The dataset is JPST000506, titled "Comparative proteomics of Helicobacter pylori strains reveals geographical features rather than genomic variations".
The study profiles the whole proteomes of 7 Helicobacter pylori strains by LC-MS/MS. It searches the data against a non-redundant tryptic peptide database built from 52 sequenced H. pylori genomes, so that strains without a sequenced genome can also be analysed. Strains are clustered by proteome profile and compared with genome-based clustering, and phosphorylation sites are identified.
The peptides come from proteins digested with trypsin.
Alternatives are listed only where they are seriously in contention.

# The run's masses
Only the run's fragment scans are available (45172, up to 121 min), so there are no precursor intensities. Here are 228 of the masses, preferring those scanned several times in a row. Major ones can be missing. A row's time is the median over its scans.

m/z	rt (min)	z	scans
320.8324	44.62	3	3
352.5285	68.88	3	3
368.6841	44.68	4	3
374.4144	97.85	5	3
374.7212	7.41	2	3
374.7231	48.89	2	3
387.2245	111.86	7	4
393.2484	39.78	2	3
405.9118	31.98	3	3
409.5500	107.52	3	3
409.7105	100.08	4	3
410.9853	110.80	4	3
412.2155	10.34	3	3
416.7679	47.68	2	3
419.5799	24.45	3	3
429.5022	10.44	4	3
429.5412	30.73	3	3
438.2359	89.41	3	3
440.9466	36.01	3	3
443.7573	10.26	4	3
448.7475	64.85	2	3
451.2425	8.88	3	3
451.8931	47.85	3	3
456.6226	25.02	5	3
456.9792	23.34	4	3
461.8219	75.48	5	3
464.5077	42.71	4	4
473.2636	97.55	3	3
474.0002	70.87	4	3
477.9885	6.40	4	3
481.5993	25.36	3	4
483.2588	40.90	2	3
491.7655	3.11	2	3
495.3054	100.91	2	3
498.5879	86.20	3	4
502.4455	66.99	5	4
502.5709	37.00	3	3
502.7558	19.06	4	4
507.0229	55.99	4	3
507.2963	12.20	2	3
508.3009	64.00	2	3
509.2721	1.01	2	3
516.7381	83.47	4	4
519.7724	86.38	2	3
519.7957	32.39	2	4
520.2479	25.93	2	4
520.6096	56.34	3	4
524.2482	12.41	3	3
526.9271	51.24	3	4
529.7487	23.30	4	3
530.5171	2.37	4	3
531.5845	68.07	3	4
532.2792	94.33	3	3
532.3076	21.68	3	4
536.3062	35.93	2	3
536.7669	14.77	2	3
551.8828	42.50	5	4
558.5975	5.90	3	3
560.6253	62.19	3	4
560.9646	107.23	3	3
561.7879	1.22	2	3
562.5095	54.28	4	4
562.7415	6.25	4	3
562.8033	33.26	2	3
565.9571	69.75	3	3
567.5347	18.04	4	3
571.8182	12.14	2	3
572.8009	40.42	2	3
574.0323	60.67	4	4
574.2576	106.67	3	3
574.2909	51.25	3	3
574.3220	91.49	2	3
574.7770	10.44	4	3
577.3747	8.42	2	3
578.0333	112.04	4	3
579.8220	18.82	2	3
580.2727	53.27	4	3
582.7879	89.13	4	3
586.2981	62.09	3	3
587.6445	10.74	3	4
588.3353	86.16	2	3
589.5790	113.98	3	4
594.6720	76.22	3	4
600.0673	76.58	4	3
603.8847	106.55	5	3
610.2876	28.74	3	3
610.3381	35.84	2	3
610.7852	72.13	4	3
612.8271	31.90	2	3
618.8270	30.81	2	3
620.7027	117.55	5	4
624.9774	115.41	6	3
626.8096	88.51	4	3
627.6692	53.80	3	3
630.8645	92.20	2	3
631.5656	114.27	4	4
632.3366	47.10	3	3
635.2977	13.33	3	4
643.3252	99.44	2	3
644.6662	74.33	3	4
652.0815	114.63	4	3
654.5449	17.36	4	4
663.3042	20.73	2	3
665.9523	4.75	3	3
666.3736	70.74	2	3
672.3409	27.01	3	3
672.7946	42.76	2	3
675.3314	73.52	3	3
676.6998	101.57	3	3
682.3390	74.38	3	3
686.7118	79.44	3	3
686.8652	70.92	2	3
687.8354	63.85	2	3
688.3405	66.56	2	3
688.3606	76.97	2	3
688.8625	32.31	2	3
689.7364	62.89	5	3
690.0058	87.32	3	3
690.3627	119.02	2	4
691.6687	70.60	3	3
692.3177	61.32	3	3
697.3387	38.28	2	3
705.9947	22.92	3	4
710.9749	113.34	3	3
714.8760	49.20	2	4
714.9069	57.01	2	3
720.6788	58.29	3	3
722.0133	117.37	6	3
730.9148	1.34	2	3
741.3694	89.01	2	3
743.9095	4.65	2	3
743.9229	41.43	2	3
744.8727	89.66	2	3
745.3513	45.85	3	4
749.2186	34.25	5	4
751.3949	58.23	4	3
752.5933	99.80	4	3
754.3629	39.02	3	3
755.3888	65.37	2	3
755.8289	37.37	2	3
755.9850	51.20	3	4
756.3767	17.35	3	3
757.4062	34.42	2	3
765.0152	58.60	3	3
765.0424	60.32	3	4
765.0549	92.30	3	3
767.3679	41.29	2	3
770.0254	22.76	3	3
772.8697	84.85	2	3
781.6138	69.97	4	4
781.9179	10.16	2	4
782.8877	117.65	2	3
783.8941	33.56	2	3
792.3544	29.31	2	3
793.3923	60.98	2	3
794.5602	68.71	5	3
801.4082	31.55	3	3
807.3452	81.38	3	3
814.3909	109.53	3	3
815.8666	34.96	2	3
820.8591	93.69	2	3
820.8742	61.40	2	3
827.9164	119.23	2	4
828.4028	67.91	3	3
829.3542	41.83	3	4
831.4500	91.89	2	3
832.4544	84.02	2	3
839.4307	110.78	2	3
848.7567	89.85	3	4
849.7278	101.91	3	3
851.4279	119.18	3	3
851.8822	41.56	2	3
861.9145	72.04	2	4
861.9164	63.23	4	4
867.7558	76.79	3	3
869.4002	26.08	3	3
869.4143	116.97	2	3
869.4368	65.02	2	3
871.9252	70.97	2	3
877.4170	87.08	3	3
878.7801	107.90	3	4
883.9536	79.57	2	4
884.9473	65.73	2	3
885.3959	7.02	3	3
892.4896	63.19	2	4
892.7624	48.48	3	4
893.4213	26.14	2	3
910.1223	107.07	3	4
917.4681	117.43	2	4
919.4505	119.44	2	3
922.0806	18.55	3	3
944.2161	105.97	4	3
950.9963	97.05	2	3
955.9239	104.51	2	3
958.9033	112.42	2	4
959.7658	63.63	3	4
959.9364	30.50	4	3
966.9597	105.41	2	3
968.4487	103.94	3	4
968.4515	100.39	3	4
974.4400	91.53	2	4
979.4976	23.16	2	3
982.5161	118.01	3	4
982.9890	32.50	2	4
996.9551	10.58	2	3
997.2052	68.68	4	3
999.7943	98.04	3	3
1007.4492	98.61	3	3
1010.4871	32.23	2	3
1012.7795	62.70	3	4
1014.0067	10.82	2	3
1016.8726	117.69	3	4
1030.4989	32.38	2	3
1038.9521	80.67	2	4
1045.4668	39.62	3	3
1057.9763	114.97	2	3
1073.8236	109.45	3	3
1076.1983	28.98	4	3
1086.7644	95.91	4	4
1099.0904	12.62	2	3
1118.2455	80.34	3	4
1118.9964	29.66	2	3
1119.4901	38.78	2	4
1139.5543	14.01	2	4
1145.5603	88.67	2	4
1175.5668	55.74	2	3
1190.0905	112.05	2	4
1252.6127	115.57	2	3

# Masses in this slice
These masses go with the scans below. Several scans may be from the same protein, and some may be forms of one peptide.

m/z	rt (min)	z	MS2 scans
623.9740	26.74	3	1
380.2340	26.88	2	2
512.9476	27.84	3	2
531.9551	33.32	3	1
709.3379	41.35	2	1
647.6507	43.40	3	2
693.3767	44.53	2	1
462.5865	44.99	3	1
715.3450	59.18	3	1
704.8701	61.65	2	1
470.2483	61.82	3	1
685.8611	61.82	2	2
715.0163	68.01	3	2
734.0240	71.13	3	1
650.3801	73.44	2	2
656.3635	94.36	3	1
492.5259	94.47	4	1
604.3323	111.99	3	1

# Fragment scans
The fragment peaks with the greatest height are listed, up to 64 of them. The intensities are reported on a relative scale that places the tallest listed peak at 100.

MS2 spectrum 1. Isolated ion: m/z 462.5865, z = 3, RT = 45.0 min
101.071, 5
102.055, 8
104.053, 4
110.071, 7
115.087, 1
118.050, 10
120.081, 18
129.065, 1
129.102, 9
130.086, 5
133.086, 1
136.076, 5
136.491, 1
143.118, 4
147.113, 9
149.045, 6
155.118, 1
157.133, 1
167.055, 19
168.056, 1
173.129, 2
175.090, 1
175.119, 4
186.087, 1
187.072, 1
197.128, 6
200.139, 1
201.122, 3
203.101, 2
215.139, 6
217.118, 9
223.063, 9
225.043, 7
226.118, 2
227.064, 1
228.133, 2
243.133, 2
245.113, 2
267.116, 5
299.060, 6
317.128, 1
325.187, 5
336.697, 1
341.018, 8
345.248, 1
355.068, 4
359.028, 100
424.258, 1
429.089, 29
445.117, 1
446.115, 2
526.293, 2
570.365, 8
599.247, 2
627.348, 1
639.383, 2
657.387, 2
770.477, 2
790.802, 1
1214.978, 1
Peptide call: MANLGEISPQVVK
Probability correct: 0.90
Labelled peaks: 147.11 [y1 +K] | 345.25 [y3 +VV] | 173.13 [y3^2] | 570.37 [y5 +PQ] | 657.39 [y6 +S] | 770.48 [y7 +I] | 317.13 [b3 +MAN] | 129.10 [y1-H2O] | 130.09 [y1-NH3] | 639.38 [y6-H2O] | 599.25 [b6-NH3] | 175.09 [a2] | 101.07 [immonium Q] | 102.06 [immonium E] | 104.05 [immonium M]

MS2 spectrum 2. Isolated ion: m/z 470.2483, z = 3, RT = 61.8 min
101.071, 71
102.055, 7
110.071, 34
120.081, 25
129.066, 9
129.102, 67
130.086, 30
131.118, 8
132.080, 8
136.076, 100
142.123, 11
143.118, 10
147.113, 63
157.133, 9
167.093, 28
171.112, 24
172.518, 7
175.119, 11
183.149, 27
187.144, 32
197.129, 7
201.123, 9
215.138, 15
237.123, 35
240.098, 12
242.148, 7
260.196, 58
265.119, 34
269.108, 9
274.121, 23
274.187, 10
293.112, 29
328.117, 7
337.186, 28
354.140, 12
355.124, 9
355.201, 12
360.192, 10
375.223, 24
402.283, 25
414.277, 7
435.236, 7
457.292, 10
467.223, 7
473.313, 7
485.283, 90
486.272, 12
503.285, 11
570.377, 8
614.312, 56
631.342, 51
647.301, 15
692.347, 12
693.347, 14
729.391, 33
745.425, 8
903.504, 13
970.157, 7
Peptide call: LTYESALQQDLK
Probability correct: 0.99
Labelled peaks: 147.11 [y1 +K] | 260.20 [y2 +L] | 375.22 [y3 +D] | 503.29 [y4 +Q] | 631.34 [y5 +Q] | 215.14 [b2 +LT] | 129.10 [y1-H2O] | 130.09 [y1-NH3] | 614.31 [y5-NH3] | 197.13 [b2-H2O] | 360.19 [b3-H2O] | 647.30 [b6-H2O] | 187.14 [a2] | 101.07 [immonium Q] | 102.06 [immonium E] | 136.08 [immonium Y]

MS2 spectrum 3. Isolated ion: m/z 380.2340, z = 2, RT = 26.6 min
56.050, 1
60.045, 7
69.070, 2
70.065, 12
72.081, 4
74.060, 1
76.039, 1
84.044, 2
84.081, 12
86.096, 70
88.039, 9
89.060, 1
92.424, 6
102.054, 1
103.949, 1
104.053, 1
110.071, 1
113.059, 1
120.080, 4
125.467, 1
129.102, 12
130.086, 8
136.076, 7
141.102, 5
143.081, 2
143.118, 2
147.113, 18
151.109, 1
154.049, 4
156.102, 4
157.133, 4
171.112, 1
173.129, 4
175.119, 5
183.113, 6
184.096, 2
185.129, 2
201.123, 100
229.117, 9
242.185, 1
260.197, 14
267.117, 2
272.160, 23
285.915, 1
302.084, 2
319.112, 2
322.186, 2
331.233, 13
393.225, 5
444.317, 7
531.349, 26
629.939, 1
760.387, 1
Peptide call: DLSLALK
Probability correct: 0.85
Labelled peaks: 147.11 [y1 +K] | 260.20 [y2 +L] | 331.23 [y3 +A] | 444.32 [y4 +L] | 531.35 [y5 +S] | 229.12 [b2 +DL] | 129.10 [y1-H2O] | 130.09 [y1-NH3] | 242.19 [y2-H2O] | 88.04 [a1] | 201.12 [a2] | 157.13 [int(LA-CO)] | 185.13 [int(LA)] | 272.16 [int(SLA)] | 60.05 [immonium S] | 84.08 [immonium K-NH3] | 86.10 [immonium L/I]

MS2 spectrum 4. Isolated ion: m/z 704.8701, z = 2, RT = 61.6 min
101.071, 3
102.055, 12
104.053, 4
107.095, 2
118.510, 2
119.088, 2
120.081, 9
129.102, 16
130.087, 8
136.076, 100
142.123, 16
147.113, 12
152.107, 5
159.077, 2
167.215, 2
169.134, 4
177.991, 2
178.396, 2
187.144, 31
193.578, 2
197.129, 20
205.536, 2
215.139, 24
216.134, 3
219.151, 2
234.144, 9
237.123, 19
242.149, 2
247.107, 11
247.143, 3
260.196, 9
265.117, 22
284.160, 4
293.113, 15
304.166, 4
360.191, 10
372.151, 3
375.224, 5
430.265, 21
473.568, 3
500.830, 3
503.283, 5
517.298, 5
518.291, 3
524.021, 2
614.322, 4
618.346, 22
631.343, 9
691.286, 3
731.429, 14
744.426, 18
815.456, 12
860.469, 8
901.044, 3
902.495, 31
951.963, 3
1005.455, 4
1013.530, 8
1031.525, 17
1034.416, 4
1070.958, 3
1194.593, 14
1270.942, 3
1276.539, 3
The same neutral mass as scan 2, at another charge and at about the same time. Shared peaks include scan 2's b2, y1, y2, y3, y4 and y5.
Peptide call: LTYESALQQDLK
Probability correct: 0.99
Labelled peaks: 147.11 [y1 +K] | 260.20 [y2 +L] | 375.22 [y3 +D] | 503.28 [y4 +Q] | 631.34 [y5 +Q] | 744.43 [y6 +L] | 815.46 [y7 +A] | 902.50 [y8 +S] | 1194.59 [y10 +YE] | 215.14 [b2 +LT] | 129.10 [y1-H2O] | 130.09 [y1-NH3] | 1013.53 [y9-H2O] | 197.13 [b2-H2O] | 360.19 [b3-H2O] | 187.14 [a2] | 159.08 [int(SA)] | 237.12 [int(TY-CO)] | 242.15 [int(LQ)] | 247.11 [int(TY-H2O)] | 265.12 [int(TY)] | 293.11 [int(YE)] | 372.15 [int(QQD)] | 101.07 [immonium Q] | 102.06 [immonium E] | 136.08 [immonium Y]

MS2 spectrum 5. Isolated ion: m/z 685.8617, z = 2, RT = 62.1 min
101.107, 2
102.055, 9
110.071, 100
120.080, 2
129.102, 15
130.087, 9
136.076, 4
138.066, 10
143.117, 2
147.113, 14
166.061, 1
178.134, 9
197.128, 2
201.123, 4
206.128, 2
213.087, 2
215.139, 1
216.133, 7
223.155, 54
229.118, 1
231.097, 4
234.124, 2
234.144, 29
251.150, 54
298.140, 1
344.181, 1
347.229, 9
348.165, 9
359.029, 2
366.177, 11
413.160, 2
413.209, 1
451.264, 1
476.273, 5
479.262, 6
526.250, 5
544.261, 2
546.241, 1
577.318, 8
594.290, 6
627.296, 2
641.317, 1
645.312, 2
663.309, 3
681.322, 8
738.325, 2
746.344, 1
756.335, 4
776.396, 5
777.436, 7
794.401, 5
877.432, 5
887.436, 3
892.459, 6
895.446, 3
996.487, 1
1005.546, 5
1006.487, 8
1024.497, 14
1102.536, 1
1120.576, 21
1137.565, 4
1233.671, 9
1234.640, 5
Peptide call: HLDIDSITEISK
Probability correct: 0.99
Labelled peaks: 147.11 [y1 +K] | 234.14 [y2 +S] | 347.23 [y3 +I] | 476.27 [y4 +E] | 577.32 [y5 +T] | 777.44 [y7 +SI] | 892.46 [y8 +D] | 1005.55 [y9 +I] | 1120.58 [y10 +D] | 1233.67 [y11 +L] | 251.15 [b2 +HL] | 366.18 [b3 +D] | 479.26 [b4 +I] | 594.29 [b5 +D] | 681.32 [b6 +S] | 794.40 [b7 +I] | 895.45 [b8 +T] | 1024.50 [b9 +E] | 1137.57 [b10 +I] | 129.10 [y1-H2O] | 130.09 [y1-NH3] | 216.13 [y2-H2O] | 348.17 [b3-H2O] | 663.31 [b6-H2O] | 776.40 [b7-H2O] | 877.43 [b8-H2O] | 1006.49 [b9-H2O] | 223.16 [a2] | 451.26 [a4] | 197.13 [int(IT-H2O)] | 201.12 [int(SI)] | 213.09 [int(TE-H2O)] | 215.14 [int(IT)] | 229.12 [int(LD)] | 231.10 [int(TE)] | 344.18 [int(ITE)] | 101.11 [immonium K] | 102.06 [immonium E] | 110.07 [immonium H]

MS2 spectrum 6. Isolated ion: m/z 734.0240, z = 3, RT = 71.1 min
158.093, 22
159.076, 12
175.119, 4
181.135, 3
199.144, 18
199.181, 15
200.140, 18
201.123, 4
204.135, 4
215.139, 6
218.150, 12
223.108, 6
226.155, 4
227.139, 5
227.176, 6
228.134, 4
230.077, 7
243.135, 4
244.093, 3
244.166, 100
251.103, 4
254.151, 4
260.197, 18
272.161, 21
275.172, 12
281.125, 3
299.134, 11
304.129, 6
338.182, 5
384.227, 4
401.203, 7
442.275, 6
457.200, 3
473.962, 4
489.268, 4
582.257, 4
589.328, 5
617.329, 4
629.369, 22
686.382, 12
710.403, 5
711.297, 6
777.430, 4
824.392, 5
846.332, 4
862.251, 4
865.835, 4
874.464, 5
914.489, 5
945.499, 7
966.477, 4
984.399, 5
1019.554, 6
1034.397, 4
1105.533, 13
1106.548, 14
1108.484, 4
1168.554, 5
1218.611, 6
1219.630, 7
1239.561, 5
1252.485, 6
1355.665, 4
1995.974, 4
Peptide call: [+57.0215]-TLELDESHLC[+57.0215]AASVQNDIK
Probability correct: 0.90
Labelled peaks: 260.20 [y2 +IK] | 489.27 [y4 +ND] | 617.33 [y5 +Q] | 874.46 [y8 +ASV] | 945.50 [y9 +A] | 1105.53 [y10 +C[+57.0215]] | 1218.61 [y11 +L] | 1355.67 [y12 +H] | 159.08 [b1 +[+57.0215]-T] | 272.16 [b2 +L] | 401.20 [b3 +E] | 254.15 [b2-H2O] | 244.17 [a2] | 338.18 [int(SHL)]

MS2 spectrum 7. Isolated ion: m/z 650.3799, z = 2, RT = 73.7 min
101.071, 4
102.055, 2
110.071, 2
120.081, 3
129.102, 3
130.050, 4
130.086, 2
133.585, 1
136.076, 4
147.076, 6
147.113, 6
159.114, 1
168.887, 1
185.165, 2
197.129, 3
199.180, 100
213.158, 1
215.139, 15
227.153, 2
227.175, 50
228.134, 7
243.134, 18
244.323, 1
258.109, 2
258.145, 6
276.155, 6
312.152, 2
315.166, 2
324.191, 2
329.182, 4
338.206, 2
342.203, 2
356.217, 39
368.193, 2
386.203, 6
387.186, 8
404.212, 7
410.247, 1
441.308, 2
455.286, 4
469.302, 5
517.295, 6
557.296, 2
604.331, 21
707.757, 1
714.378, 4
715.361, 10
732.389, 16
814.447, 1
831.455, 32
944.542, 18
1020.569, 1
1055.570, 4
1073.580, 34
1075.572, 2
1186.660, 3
Peptide call: IIEIVQSLQEK
Probability correct: 0.99
Labelled peaks: 147.11 [y1 +K] | 276.16 [y2 +E] | 404.21 [y3 +Q] | 517.30 [y4 +L] | 604.33 [y5 +S] | 732.39 [y6 +Q] | 831.46 [y7 +V] | 944.54 [y8 +I] | 1073.58 [y9 +E] | 1186.66 [y10 +I] | 227.18 [b2 +II] | 356.22 [b3 +E] | 469.30 [b4 +I] | 129.10 [y1-H2O] | 130.09 [y1-NH3] | 258.15 [y2-H2O] | 386.20 [y3-H2O] | 387.19 [y3-NH3] | 714.38 [y6-H2O] | 715.36 [y6-NH3] | 1055.57 [y9-H2O] | 338.21 [b3-H2O] | 199.18 [a2] | 441.31 [a4] | 185.17 [int(IV-CO)] | 213.16 [int(IV)] | 215.14 [int(IE-CO)] | 228.13 [int(VQ)] | 243.13 [int(IE)] | 258.11 [int(QE)] | 315.17 [int(VQS)] | 324.19 [int(EIV-H2O)] | 329.18 [int(QSL)] | 342.20 [int(EIV)] | 455.29 [int(IEIV)] | 101.07 [immonium Q] | 102.06 [immonium E]

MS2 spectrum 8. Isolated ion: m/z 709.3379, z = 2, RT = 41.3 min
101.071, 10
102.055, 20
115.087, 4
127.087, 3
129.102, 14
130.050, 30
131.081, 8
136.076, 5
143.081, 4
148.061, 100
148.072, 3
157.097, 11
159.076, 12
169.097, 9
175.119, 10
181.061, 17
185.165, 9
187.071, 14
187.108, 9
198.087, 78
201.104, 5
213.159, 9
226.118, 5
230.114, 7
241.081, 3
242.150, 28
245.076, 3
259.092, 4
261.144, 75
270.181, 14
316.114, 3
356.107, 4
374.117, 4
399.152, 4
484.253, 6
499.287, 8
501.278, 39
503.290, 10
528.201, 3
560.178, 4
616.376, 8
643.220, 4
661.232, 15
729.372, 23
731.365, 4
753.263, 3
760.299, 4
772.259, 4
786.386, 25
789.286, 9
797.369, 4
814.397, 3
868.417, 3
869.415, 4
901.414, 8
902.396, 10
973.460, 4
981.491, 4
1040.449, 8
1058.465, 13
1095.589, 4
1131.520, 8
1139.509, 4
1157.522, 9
Peptide call: GVIQTGEEEDVIE
Probability correct: 0.99
Labelled peaks: 148.06 [y1 +E] | 261.14 [y2 +I] | 157.10 [b2 +GV] | 270.18 [b3 +I] | 499.29 [b5 +QT] | 814.40 [b8 +GEE] | 1058.47 [b10 +ED] | 1157.52 [b11 +V] | 130.05 [y1-H2O] | 797.37 [b8-NH3] | 1040.45 [b10-H2O] | 129.10 [a2] | 316.11 [int(GEE)] | 356.11 [int(EED-H2O)] | 374.12 [int(EED)] | 101.07 [immonium Q] | 102.06 [immonium E]

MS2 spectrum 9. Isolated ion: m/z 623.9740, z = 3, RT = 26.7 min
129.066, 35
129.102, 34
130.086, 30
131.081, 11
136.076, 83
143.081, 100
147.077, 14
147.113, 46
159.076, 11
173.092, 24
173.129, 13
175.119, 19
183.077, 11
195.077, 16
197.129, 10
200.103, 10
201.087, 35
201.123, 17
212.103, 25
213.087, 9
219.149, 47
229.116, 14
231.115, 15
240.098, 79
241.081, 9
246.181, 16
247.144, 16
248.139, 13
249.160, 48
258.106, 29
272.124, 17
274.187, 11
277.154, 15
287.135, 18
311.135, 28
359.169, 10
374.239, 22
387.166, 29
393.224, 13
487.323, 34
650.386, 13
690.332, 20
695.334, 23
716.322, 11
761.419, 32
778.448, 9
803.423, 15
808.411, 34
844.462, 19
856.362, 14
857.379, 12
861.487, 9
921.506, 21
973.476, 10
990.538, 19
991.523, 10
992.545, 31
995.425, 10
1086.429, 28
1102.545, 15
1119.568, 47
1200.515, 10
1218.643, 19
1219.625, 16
Peptide call: AAEQFVEE[+57.0215]MQYLGAVK
Probability correct: 0.20
Alternatives: AAEQFVEEM[+57.0215]QYLGAVK (confidence 0.20); AAEQFVE[+57.0215]EMQYLGAVK (confidence 0.20)
Labelled peaks for the leading candidate: 147.11 [y1 +K] | 246.18 [y2 +V] | 374.24 [y4 +GA] | 487.32 [y5 +L] | 650.39 [y6 +Y] | 778.45 [y7 +Q] | 143.08 [b2 +AA] | 272.12 [b3 +E] | 129.10 [y1-H2O] | 130.09 [y1-NH3] | 761.42 [y7-NH3] | 136.08 [immonium Y]

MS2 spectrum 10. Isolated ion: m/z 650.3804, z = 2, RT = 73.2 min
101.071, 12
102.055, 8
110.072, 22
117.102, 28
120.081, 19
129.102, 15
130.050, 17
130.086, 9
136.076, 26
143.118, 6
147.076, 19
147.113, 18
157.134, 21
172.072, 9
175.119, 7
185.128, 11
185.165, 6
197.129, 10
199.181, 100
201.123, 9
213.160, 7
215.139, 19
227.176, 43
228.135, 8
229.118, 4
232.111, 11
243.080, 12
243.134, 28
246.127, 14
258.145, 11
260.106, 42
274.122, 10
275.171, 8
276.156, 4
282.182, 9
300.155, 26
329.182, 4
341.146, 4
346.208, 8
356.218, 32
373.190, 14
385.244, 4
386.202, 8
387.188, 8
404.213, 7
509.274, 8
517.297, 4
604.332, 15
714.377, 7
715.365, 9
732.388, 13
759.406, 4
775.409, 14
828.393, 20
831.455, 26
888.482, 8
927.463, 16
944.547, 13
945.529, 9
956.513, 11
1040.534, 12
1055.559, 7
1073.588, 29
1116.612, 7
Same precursor as scan 7. Recurring here: scan 7's y2, y3, y4, y5, y6, y7, y8 and y9.
Peptide call: IIEIVQSLQEK
Probability correct: 0.99
Labelled peaks: 147.11 [y1 +K] | 276.16 [y2 +E] | 404.21 [y3 +Q] | 517.30 [y4 +L] | 604.33 [y5 +S] | 732.39 [y6 +Q] | 831.46 [y7 +V] | 944.55 [y8 +I] | 1073.59 [y9 +E] | 227.18 [b2 +II] | 356.22 [b3 +E] | 129.10 [y1-H2O] | 130.09 [y1-NH3] | 258.15 [y2-H2O] | 386.20 [y3-H2O] | 387.19 [y3-NH3] | 714.38 [y6-H2O] | 715.37 [y6-NH3] | 199.18 [a2] | 329.18 [int(QSL)] | 101.07 [immonium Q] | 102.06 [immonium E]
Further peaks fit a co-eluting peptide: VC[+57.0215]LVGFDYAQK, charge 2, m/z 650.32; its peaks: 260.11 [b2] | 275.17 [y2] | 346.21 [y3] | 373.19 [b3] | 509.27 [y4] | 828.39 [y7] | 927.46 [y8]

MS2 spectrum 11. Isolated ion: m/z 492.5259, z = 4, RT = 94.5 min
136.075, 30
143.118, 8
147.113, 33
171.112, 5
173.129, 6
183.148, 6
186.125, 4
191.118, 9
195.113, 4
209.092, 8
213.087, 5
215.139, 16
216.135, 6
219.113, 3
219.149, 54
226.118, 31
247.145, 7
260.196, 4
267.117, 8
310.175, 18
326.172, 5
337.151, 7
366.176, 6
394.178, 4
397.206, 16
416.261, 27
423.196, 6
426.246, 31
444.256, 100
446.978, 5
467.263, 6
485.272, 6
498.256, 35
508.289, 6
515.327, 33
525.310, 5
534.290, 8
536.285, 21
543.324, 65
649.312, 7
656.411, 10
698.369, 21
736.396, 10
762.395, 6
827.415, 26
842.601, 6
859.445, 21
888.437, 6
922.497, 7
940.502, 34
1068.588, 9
Peptide call: RVSTVLENKLESLTSYK
Probability correct: 0.99
Labelled peaks: 147.11 [y1 +K] | 310.18 [y2 +Y] | 397.21 [y3 +S] | 498.26 [y4 +T] | 698.37 [y6 +SL] | 827.42 [y7 +E] | 940.50 [y8 +L] | 1068.59 [y9 +K] | 444.26 [b4] | 543.32 [b5 +V] | 656.41 [b6 +L] | 922.50 [y8-H2O] | 426.25 [b4-H2O] | 525.31 [b5-H2O] | 416.26 [a4] | 515.33 [a5] | 215.14 [int(LT)] | 485.27 [int(LENK)] | 136.08 [immonium Y]
Further peaks fit a co-eluting peptide: FVGIDHLISKPLDSVSNK, charge 4, m/z 493.02; its peaks: 247.15 [b2] | 534.29 [y5] | 649.31 [y6] | 762.40 [y7] | 859.45 [y8]

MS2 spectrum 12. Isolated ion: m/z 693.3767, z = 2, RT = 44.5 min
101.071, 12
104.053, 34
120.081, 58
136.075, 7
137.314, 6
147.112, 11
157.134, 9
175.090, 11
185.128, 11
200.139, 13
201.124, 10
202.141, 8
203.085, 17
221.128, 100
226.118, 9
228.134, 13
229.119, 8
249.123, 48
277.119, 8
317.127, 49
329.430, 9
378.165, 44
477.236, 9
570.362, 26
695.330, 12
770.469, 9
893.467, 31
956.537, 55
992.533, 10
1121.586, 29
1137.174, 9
Same neutral mass as scan 1, in a different charge state and at about the same time. The peaks in common include that scan's b3, y1, y5 and y7.
Peptide call: MANLGEISPQVVK
Probability correct: 0.99
Labelled peaks: 147.11 [y1 +K] | 570.36 [y5] | 770.47 [y7 +IS] | 956.54 [y9 +GE] | 203.09 [b2 +MA] | 317.13 [b3 +N] | 175.09 [a2] | 101.07 [immonium Q] | 104.05 [immonium M]

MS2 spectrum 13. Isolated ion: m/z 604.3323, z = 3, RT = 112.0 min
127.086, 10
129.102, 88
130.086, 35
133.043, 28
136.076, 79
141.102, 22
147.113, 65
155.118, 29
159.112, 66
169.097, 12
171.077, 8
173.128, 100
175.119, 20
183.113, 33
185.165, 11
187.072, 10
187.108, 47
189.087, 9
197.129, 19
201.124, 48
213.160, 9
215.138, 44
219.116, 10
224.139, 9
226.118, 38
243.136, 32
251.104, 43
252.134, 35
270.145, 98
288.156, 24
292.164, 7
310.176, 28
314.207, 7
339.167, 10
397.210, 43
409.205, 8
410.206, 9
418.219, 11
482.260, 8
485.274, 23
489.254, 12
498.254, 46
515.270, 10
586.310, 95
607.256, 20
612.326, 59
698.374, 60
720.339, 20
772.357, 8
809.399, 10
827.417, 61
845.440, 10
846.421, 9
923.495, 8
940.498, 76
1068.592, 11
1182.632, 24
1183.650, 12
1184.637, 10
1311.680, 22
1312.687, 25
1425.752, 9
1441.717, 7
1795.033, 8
Compared with scan 11, this peptide measures about 156.10 Da lighter. The peaks in common include that scan's y1, y2, y3, y4, y6, y7, y8 and y9. Shifted by that mass: that scan's b4 to 288.16 (b3 here).
Peptide call: VSTVLENKLESLTSYK
Probability correct: 0.99
Labelled peaks: 147.11 [y1 +K] | 310.18 [y2 +Y] | 397.21 [y3 +S] | 498.25 [y4 +T] | 698.37 [y6 +SL] | 827.42 [y7 +E] | 940.50 [y8 +L] | 1068.59 [y9 +K] | 1182.63 [y10 +N] | 1311.68 [y11 +E] | 187.11 [b2 +VS] | 288.16 [b3 +T] | 129.10 [y1-H2O] | 130.09 [y1-NH3] | 292.16 [y2-H2O] | 809.40 [y7-H2O] | 169.10 [b2-H2O] | 270.15 [b3-H2O] | 159.11 [a2] | 171.08 [int(ST-H2O)] | 173.13 [int(TV-CO)] | 183.11 [int(TV-H2O)] | 185.17 [int(VL-CO)] | 189.09 [int(ST)] | 197.13 [int(LT-H2O)] | 201.12 [int(TV)] | 213.16 [int(VL)] | 215.14 [int(LT)] | 243.14 [int(LE)] | 251.10 [int(SY)] | 314.21 [int(TVL)] | 485.27 [int(LENK)] | 136.08 [immonium Y] | 1312.69 [y11+i]

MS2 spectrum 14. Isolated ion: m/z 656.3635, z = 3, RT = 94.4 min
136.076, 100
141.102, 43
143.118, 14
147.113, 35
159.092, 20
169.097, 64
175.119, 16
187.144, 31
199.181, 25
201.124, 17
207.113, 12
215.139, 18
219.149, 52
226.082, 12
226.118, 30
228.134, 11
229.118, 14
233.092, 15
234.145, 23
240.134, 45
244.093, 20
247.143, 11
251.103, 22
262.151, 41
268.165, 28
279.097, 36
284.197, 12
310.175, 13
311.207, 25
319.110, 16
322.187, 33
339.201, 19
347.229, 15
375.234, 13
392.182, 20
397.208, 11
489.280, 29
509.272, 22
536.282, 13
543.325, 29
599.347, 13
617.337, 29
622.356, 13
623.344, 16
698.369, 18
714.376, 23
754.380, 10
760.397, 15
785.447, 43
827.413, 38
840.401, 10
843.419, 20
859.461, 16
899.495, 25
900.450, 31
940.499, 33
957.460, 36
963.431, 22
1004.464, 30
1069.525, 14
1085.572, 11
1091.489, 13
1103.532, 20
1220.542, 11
Same neutral mass as scan 11, at another charge and at about the same time. Recurring here: scan 11's b5, y1, y2, y3, y6, y7 and y8.
Peptide call: RVSTVLENKLESLTSYK
Probability correct: 0.99
Labelled peaks: 147.11 [y1 +K] | 310.18 [y2 +Y] | 397.21 [y3 +S] | 698.37 [y6 +SLT] | 827.41 [y7 +E] | 940.50 [y8 +L] | 543.33 [b5] | 785.45 [b7 +LE] | 899.50 [b8 +N] | 136.08 [immonium Y]
Further peaks fit a co-eluting peptide: APAVLGNNEVDEHFELSK, charge 3, m/z 656.99; its peaks: 169.10 [b2] | 234.15 [y2] | 240.13 [b3] | 339.20 [b4] | 347.23 [y3] | 623.34 [y5] | 760.40 [y6] | 1004.46 [y8] | 1103.53 [y9]

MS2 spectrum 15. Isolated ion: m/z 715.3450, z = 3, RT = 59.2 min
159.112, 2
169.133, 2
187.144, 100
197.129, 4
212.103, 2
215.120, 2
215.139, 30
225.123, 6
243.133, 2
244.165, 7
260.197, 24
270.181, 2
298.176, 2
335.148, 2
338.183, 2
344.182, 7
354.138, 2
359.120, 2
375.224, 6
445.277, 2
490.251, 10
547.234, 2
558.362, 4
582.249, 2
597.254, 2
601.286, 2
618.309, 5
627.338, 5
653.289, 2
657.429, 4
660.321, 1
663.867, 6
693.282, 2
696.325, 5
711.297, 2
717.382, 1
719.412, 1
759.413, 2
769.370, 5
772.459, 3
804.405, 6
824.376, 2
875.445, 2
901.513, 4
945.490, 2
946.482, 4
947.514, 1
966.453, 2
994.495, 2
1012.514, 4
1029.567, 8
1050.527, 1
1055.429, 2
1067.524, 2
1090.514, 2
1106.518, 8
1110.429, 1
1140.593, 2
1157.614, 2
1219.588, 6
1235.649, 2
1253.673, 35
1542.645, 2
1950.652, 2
Peptide call: TLELDESHLC[+57.0215]AASVQN[+0.9840]DIK
Probability correct: 0.99
Labelled peaks: 260.20 [y2 +IK] | 375.22 [y3 +D] | 490.25 [y4 +N[+0.9840]] | 618.31 [y5 +Q] | 717.38 [y6 +V] | 804.41 [y7 +S] | 875.45 [y8 +A] | 946.48 [y9 +A] | 1106.52 [y10 +C[+57.0215]] | 1219.59 [y11 +L] | 215.14 [b2 +TL] | 344.18 [b3 +E] | 601.29 [y5-NH3] | 197.13 [b2-H2O] | 187.14 [a2] | 225.12 [int(LE-H2O)] | 243.13 [int(LE)] | 338.18 [int(SHL)] | 354.14 [int(ESH)] | 359.12 [int(QN[+0.9840]D)]

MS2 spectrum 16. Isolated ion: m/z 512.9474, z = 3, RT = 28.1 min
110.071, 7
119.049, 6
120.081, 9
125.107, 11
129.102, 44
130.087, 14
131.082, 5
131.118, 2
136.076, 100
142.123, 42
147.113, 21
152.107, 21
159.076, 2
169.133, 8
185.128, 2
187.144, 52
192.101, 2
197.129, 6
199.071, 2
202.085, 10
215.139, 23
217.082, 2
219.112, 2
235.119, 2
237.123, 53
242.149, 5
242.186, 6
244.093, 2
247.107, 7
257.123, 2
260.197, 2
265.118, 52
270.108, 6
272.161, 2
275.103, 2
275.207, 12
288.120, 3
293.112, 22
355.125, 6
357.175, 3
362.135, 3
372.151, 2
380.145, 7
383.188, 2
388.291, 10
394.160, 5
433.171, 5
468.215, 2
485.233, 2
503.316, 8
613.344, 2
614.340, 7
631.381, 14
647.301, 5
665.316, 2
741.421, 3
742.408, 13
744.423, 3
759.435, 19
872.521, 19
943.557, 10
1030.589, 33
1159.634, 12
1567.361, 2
Against scan 4, this peptide measures about 128.09 Da heavier. The peaks in common include that scan's b2 and y1. Moved by the same mass: that scan's y2 to 388.29 (y3 here), y3 to 503.32 (y4 here), y4 to 631.38 (y5 here), y5 to 759.44 (y6 here), y6 to 872.52 (y7 here).
Peptide call: LTYESALQQDLKK
Probability correct: 0.99
Labelled peaks: 147.11 [y1 +K] | 275.21 [y2 +K] | 388.29 [y3 +L] | 503.32 [y4 +D] | 631.38 [y5 +Q] | 759.44 [y6 +Q] | 872.52 [y7 +L] | 943.56 [y8 +A] | 1030.59 [y9 +S] | 1159.63 [y10 +E] | 215.14 [b2 +LT] | 665.32 [b6] | 129.10 [y1-H2O] | 130.09 [y1-NH3] | 741.42 [y6-H2O] | 742.41 [y6-NH3] | 197.13 [b2-H2O] | 647.30 [b6-H2O] | 187.14 [a2] | 131.08 [int(SA-CO)] | 159.08 [int(SA)] | 185.13 [int(AL)] | 199.07 [int(ES-H2O)] | 217.08 [int(ES)] | 237.12 [int(TY-CO)] | 242.15 [int(LQ)] | 242.19 [int(LK)] | 244.09 [int(QD)] | 247.11 [int(TY-H2O)] | 257.12 [int(QQ)] | 265.12 [int(TY)] | 270.11 [int(ESA-H2O)] | 272.16 [int(SAL)] | 275.10 [int(YE-H2O)] | 288.12 [int(ESA)] | 293.11 [int(YE)] | 357.18 [int(QDL)] | 362.14 [int(YES-H2O)] | 372.15 [int(QQD)] | 380.15 [int(YES)] | 394.16 [int(TYE)] | 485.23 [int(LQQD)] | 136.08 [immonium Y]

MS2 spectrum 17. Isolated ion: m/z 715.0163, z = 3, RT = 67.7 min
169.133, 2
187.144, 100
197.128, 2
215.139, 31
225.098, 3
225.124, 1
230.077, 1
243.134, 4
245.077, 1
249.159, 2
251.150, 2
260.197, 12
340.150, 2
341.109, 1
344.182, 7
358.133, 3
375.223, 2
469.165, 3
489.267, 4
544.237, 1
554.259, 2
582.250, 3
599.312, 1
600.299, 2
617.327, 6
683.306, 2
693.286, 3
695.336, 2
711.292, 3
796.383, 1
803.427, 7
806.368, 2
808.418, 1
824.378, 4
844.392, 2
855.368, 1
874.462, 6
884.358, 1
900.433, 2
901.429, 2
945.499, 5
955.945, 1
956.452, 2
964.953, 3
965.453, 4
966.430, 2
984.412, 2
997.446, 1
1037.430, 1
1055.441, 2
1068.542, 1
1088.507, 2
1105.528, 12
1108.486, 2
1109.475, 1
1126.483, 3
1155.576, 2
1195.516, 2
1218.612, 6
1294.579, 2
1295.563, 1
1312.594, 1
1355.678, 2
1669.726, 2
Against scan 6, this peptide measures about 57.02 Da lighter. Shared peaks include scan 6's y2, y4, y5, y8, y9, y10, y11 and y12. Moved by the same mass: scan 6's b2 to 215.14, b3 to 344.18.
Peptide call: TLELDESHLC[+57.0215]AASVQNDIK
Probability correct: 0.99
Labelled peaks: 260.20 [y2 +IK] | 375.22 [y3 +D] | 489.27 [y4 +N] | 617.33 [y5 +Q] | 803.43 [y7 +SV] | 874.46 [y8 +A] | 945.50 [y9 +A] | 1105.53 [y10 +C[+57.0215]] | 1218.61 [y11 +L] | 1355.68 [y12 +H] | 900.43 [y16^2] | 964.95 [y17^2 +E] | 215.14 [b2 +TL] | 344.18 [b3 +E] | 599.31 [y5-H2O] | 600.30 [y5-NH3] | 1088.51 [y10-NH3] | 955.95 [y17-H2O^2] | 197.13 [b2-H2O] | 187.14 [a2] | 225.10 [int(SH)] | 225.12 [int(LE-H2O)] | 230.08 [int(ND)] | 243.13 [int(LE)] | 245.08 [int(DE)] | 251.15 [int(HL)] | 358.13 [int(QND)] | 469.17 [int(DESH)] | 956.45 [y17-H2O^2+i] | 965.45 [y17^2+i]

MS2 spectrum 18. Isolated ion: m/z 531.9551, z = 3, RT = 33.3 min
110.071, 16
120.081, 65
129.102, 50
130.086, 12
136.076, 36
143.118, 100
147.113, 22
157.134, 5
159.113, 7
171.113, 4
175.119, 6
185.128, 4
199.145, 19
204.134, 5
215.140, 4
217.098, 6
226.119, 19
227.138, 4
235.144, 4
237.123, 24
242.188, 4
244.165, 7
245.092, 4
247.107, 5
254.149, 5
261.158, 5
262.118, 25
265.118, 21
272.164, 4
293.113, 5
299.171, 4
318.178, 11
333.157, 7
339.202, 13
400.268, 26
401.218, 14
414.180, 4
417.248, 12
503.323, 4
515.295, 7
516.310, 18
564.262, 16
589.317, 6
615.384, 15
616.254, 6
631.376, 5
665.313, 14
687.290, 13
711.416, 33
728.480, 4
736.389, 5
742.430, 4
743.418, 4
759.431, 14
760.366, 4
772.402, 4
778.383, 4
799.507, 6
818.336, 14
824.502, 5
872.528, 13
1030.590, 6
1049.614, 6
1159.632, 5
Relative to scan 16, the neutral mass is about 57.02 Da heavier. Recurring here: scan 16's y1, y4, y5, y6, y7, y9 and y10. Moved by the same mass: scan 16's b2 to 272.16.
Peptide call: [+57.0215]-LTYESALQQDLKK
Probability correct: 0.90
Labelled peaks: 147.11 [y1 +K] | 503.32 [y4 +DLK] | 631.38 [y5 +Q] | 759.43 [y6 +Q] | 872.53 [y7 +L] | 1030.59 [y9 +SA] | 1159.63 [y10 +E] | 171.11 [b1 +[+57.0215]-L] | 272.16 [b2 +T] | 564.26 [b4 +YE] | 129.10 [y1-H2O] | 130.09 [y1-NH3] | 254.15 [b2-H2O] | 143.12 [a1] | 244.17 [a2] | 136.08 [immonium Y]

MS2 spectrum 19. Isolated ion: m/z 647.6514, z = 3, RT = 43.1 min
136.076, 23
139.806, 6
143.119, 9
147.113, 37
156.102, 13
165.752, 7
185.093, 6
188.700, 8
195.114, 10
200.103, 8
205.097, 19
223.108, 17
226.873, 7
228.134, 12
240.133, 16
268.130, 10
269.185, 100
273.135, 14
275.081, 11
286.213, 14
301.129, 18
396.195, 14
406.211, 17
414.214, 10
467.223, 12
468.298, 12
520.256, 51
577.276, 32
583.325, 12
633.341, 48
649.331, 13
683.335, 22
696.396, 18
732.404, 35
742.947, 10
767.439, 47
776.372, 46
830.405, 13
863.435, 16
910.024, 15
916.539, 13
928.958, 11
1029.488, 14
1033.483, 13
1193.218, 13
Peptide call: HYLYAQTSNMVINC[+57.0215]VK
Probability correct: 0.99
Labelled peaks: 147.11 [y1 +K] | 406.21 [y3 +C[+57.0215]V] | 520.26 [y4 +N] | 633.34 [y5 +I] | 732.40 [y6 +V] | 301.13 [b2 +HY] | 414.21 [b3 +L] | 577.28 [b4 +Y] | 776.37 [b6 +AQ] | 273.14 [a2] | 200.10 [int(AQ)] | 228.13 [int(IN)] | 275.08 [int(NC[+57.0215])] | 136.08 [immonium Y]

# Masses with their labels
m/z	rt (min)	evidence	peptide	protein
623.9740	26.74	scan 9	AAEQFVEE[+57.0215]MQYLGAVK (only a guess)	fliG, if the peptide is right
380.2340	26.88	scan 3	DLSLALK	fliG
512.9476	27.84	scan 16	LTYESALQQDLKK	ureF
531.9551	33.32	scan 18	[+57.0215]-LTYESALQQDLKK	ureF
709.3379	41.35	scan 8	GVIQTGEEEDVIE	fliG
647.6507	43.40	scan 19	HYLYAQTSNMVINC[+57.0215]VK	ureF
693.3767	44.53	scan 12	MANLGEISPQVVK	fliG
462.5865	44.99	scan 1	MANLGEISPQVVK	fliG
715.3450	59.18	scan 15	TLELDESHLC[+57.0215]AASVQN[+0.9840]DIK	ureF
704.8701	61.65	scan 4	LTYESALQQDLK	ureF
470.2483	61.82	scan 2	LTYESALQQDLK	ureF
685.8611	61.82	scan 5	HLDIDSITEISK	fliG
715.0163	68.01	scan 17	TLELDESHLC[+57.0215]AASVQNDIK	ureF
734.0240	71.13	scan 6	[+57.0215]-TLELDESHLC[+57.0215]AASVQNDIK	ureF
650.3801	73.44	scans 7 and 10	IIEIVQSLQEK	fliG
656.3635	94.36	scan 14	RVSTVLENKLESLTSYK	fliG
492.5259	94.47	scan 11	RVSTVLENKLESLTSYK	fliG
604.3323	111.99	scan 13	VSTVLENKLESLTSYK	fliG

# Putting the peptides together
- Scans 1, 3, 5, 7, 8, 10, 11, 12, 13 and 14: 7 peptides of Flagellar motor switch protein FliG (fliG, O25119). These scans cover residues 40-51, 173-202, 270-276 and 320-343 of its 343 residues. Scan 9 may belong here too.
- Scans 2, 4, 6, 15, 16, 17, 18 and 19: 4 peptides of Urease accessory protein UreF (ureF, A0ABD6QUR5). These scans cover residues 93-105, 182-197 and 224-242 of its 256 residues.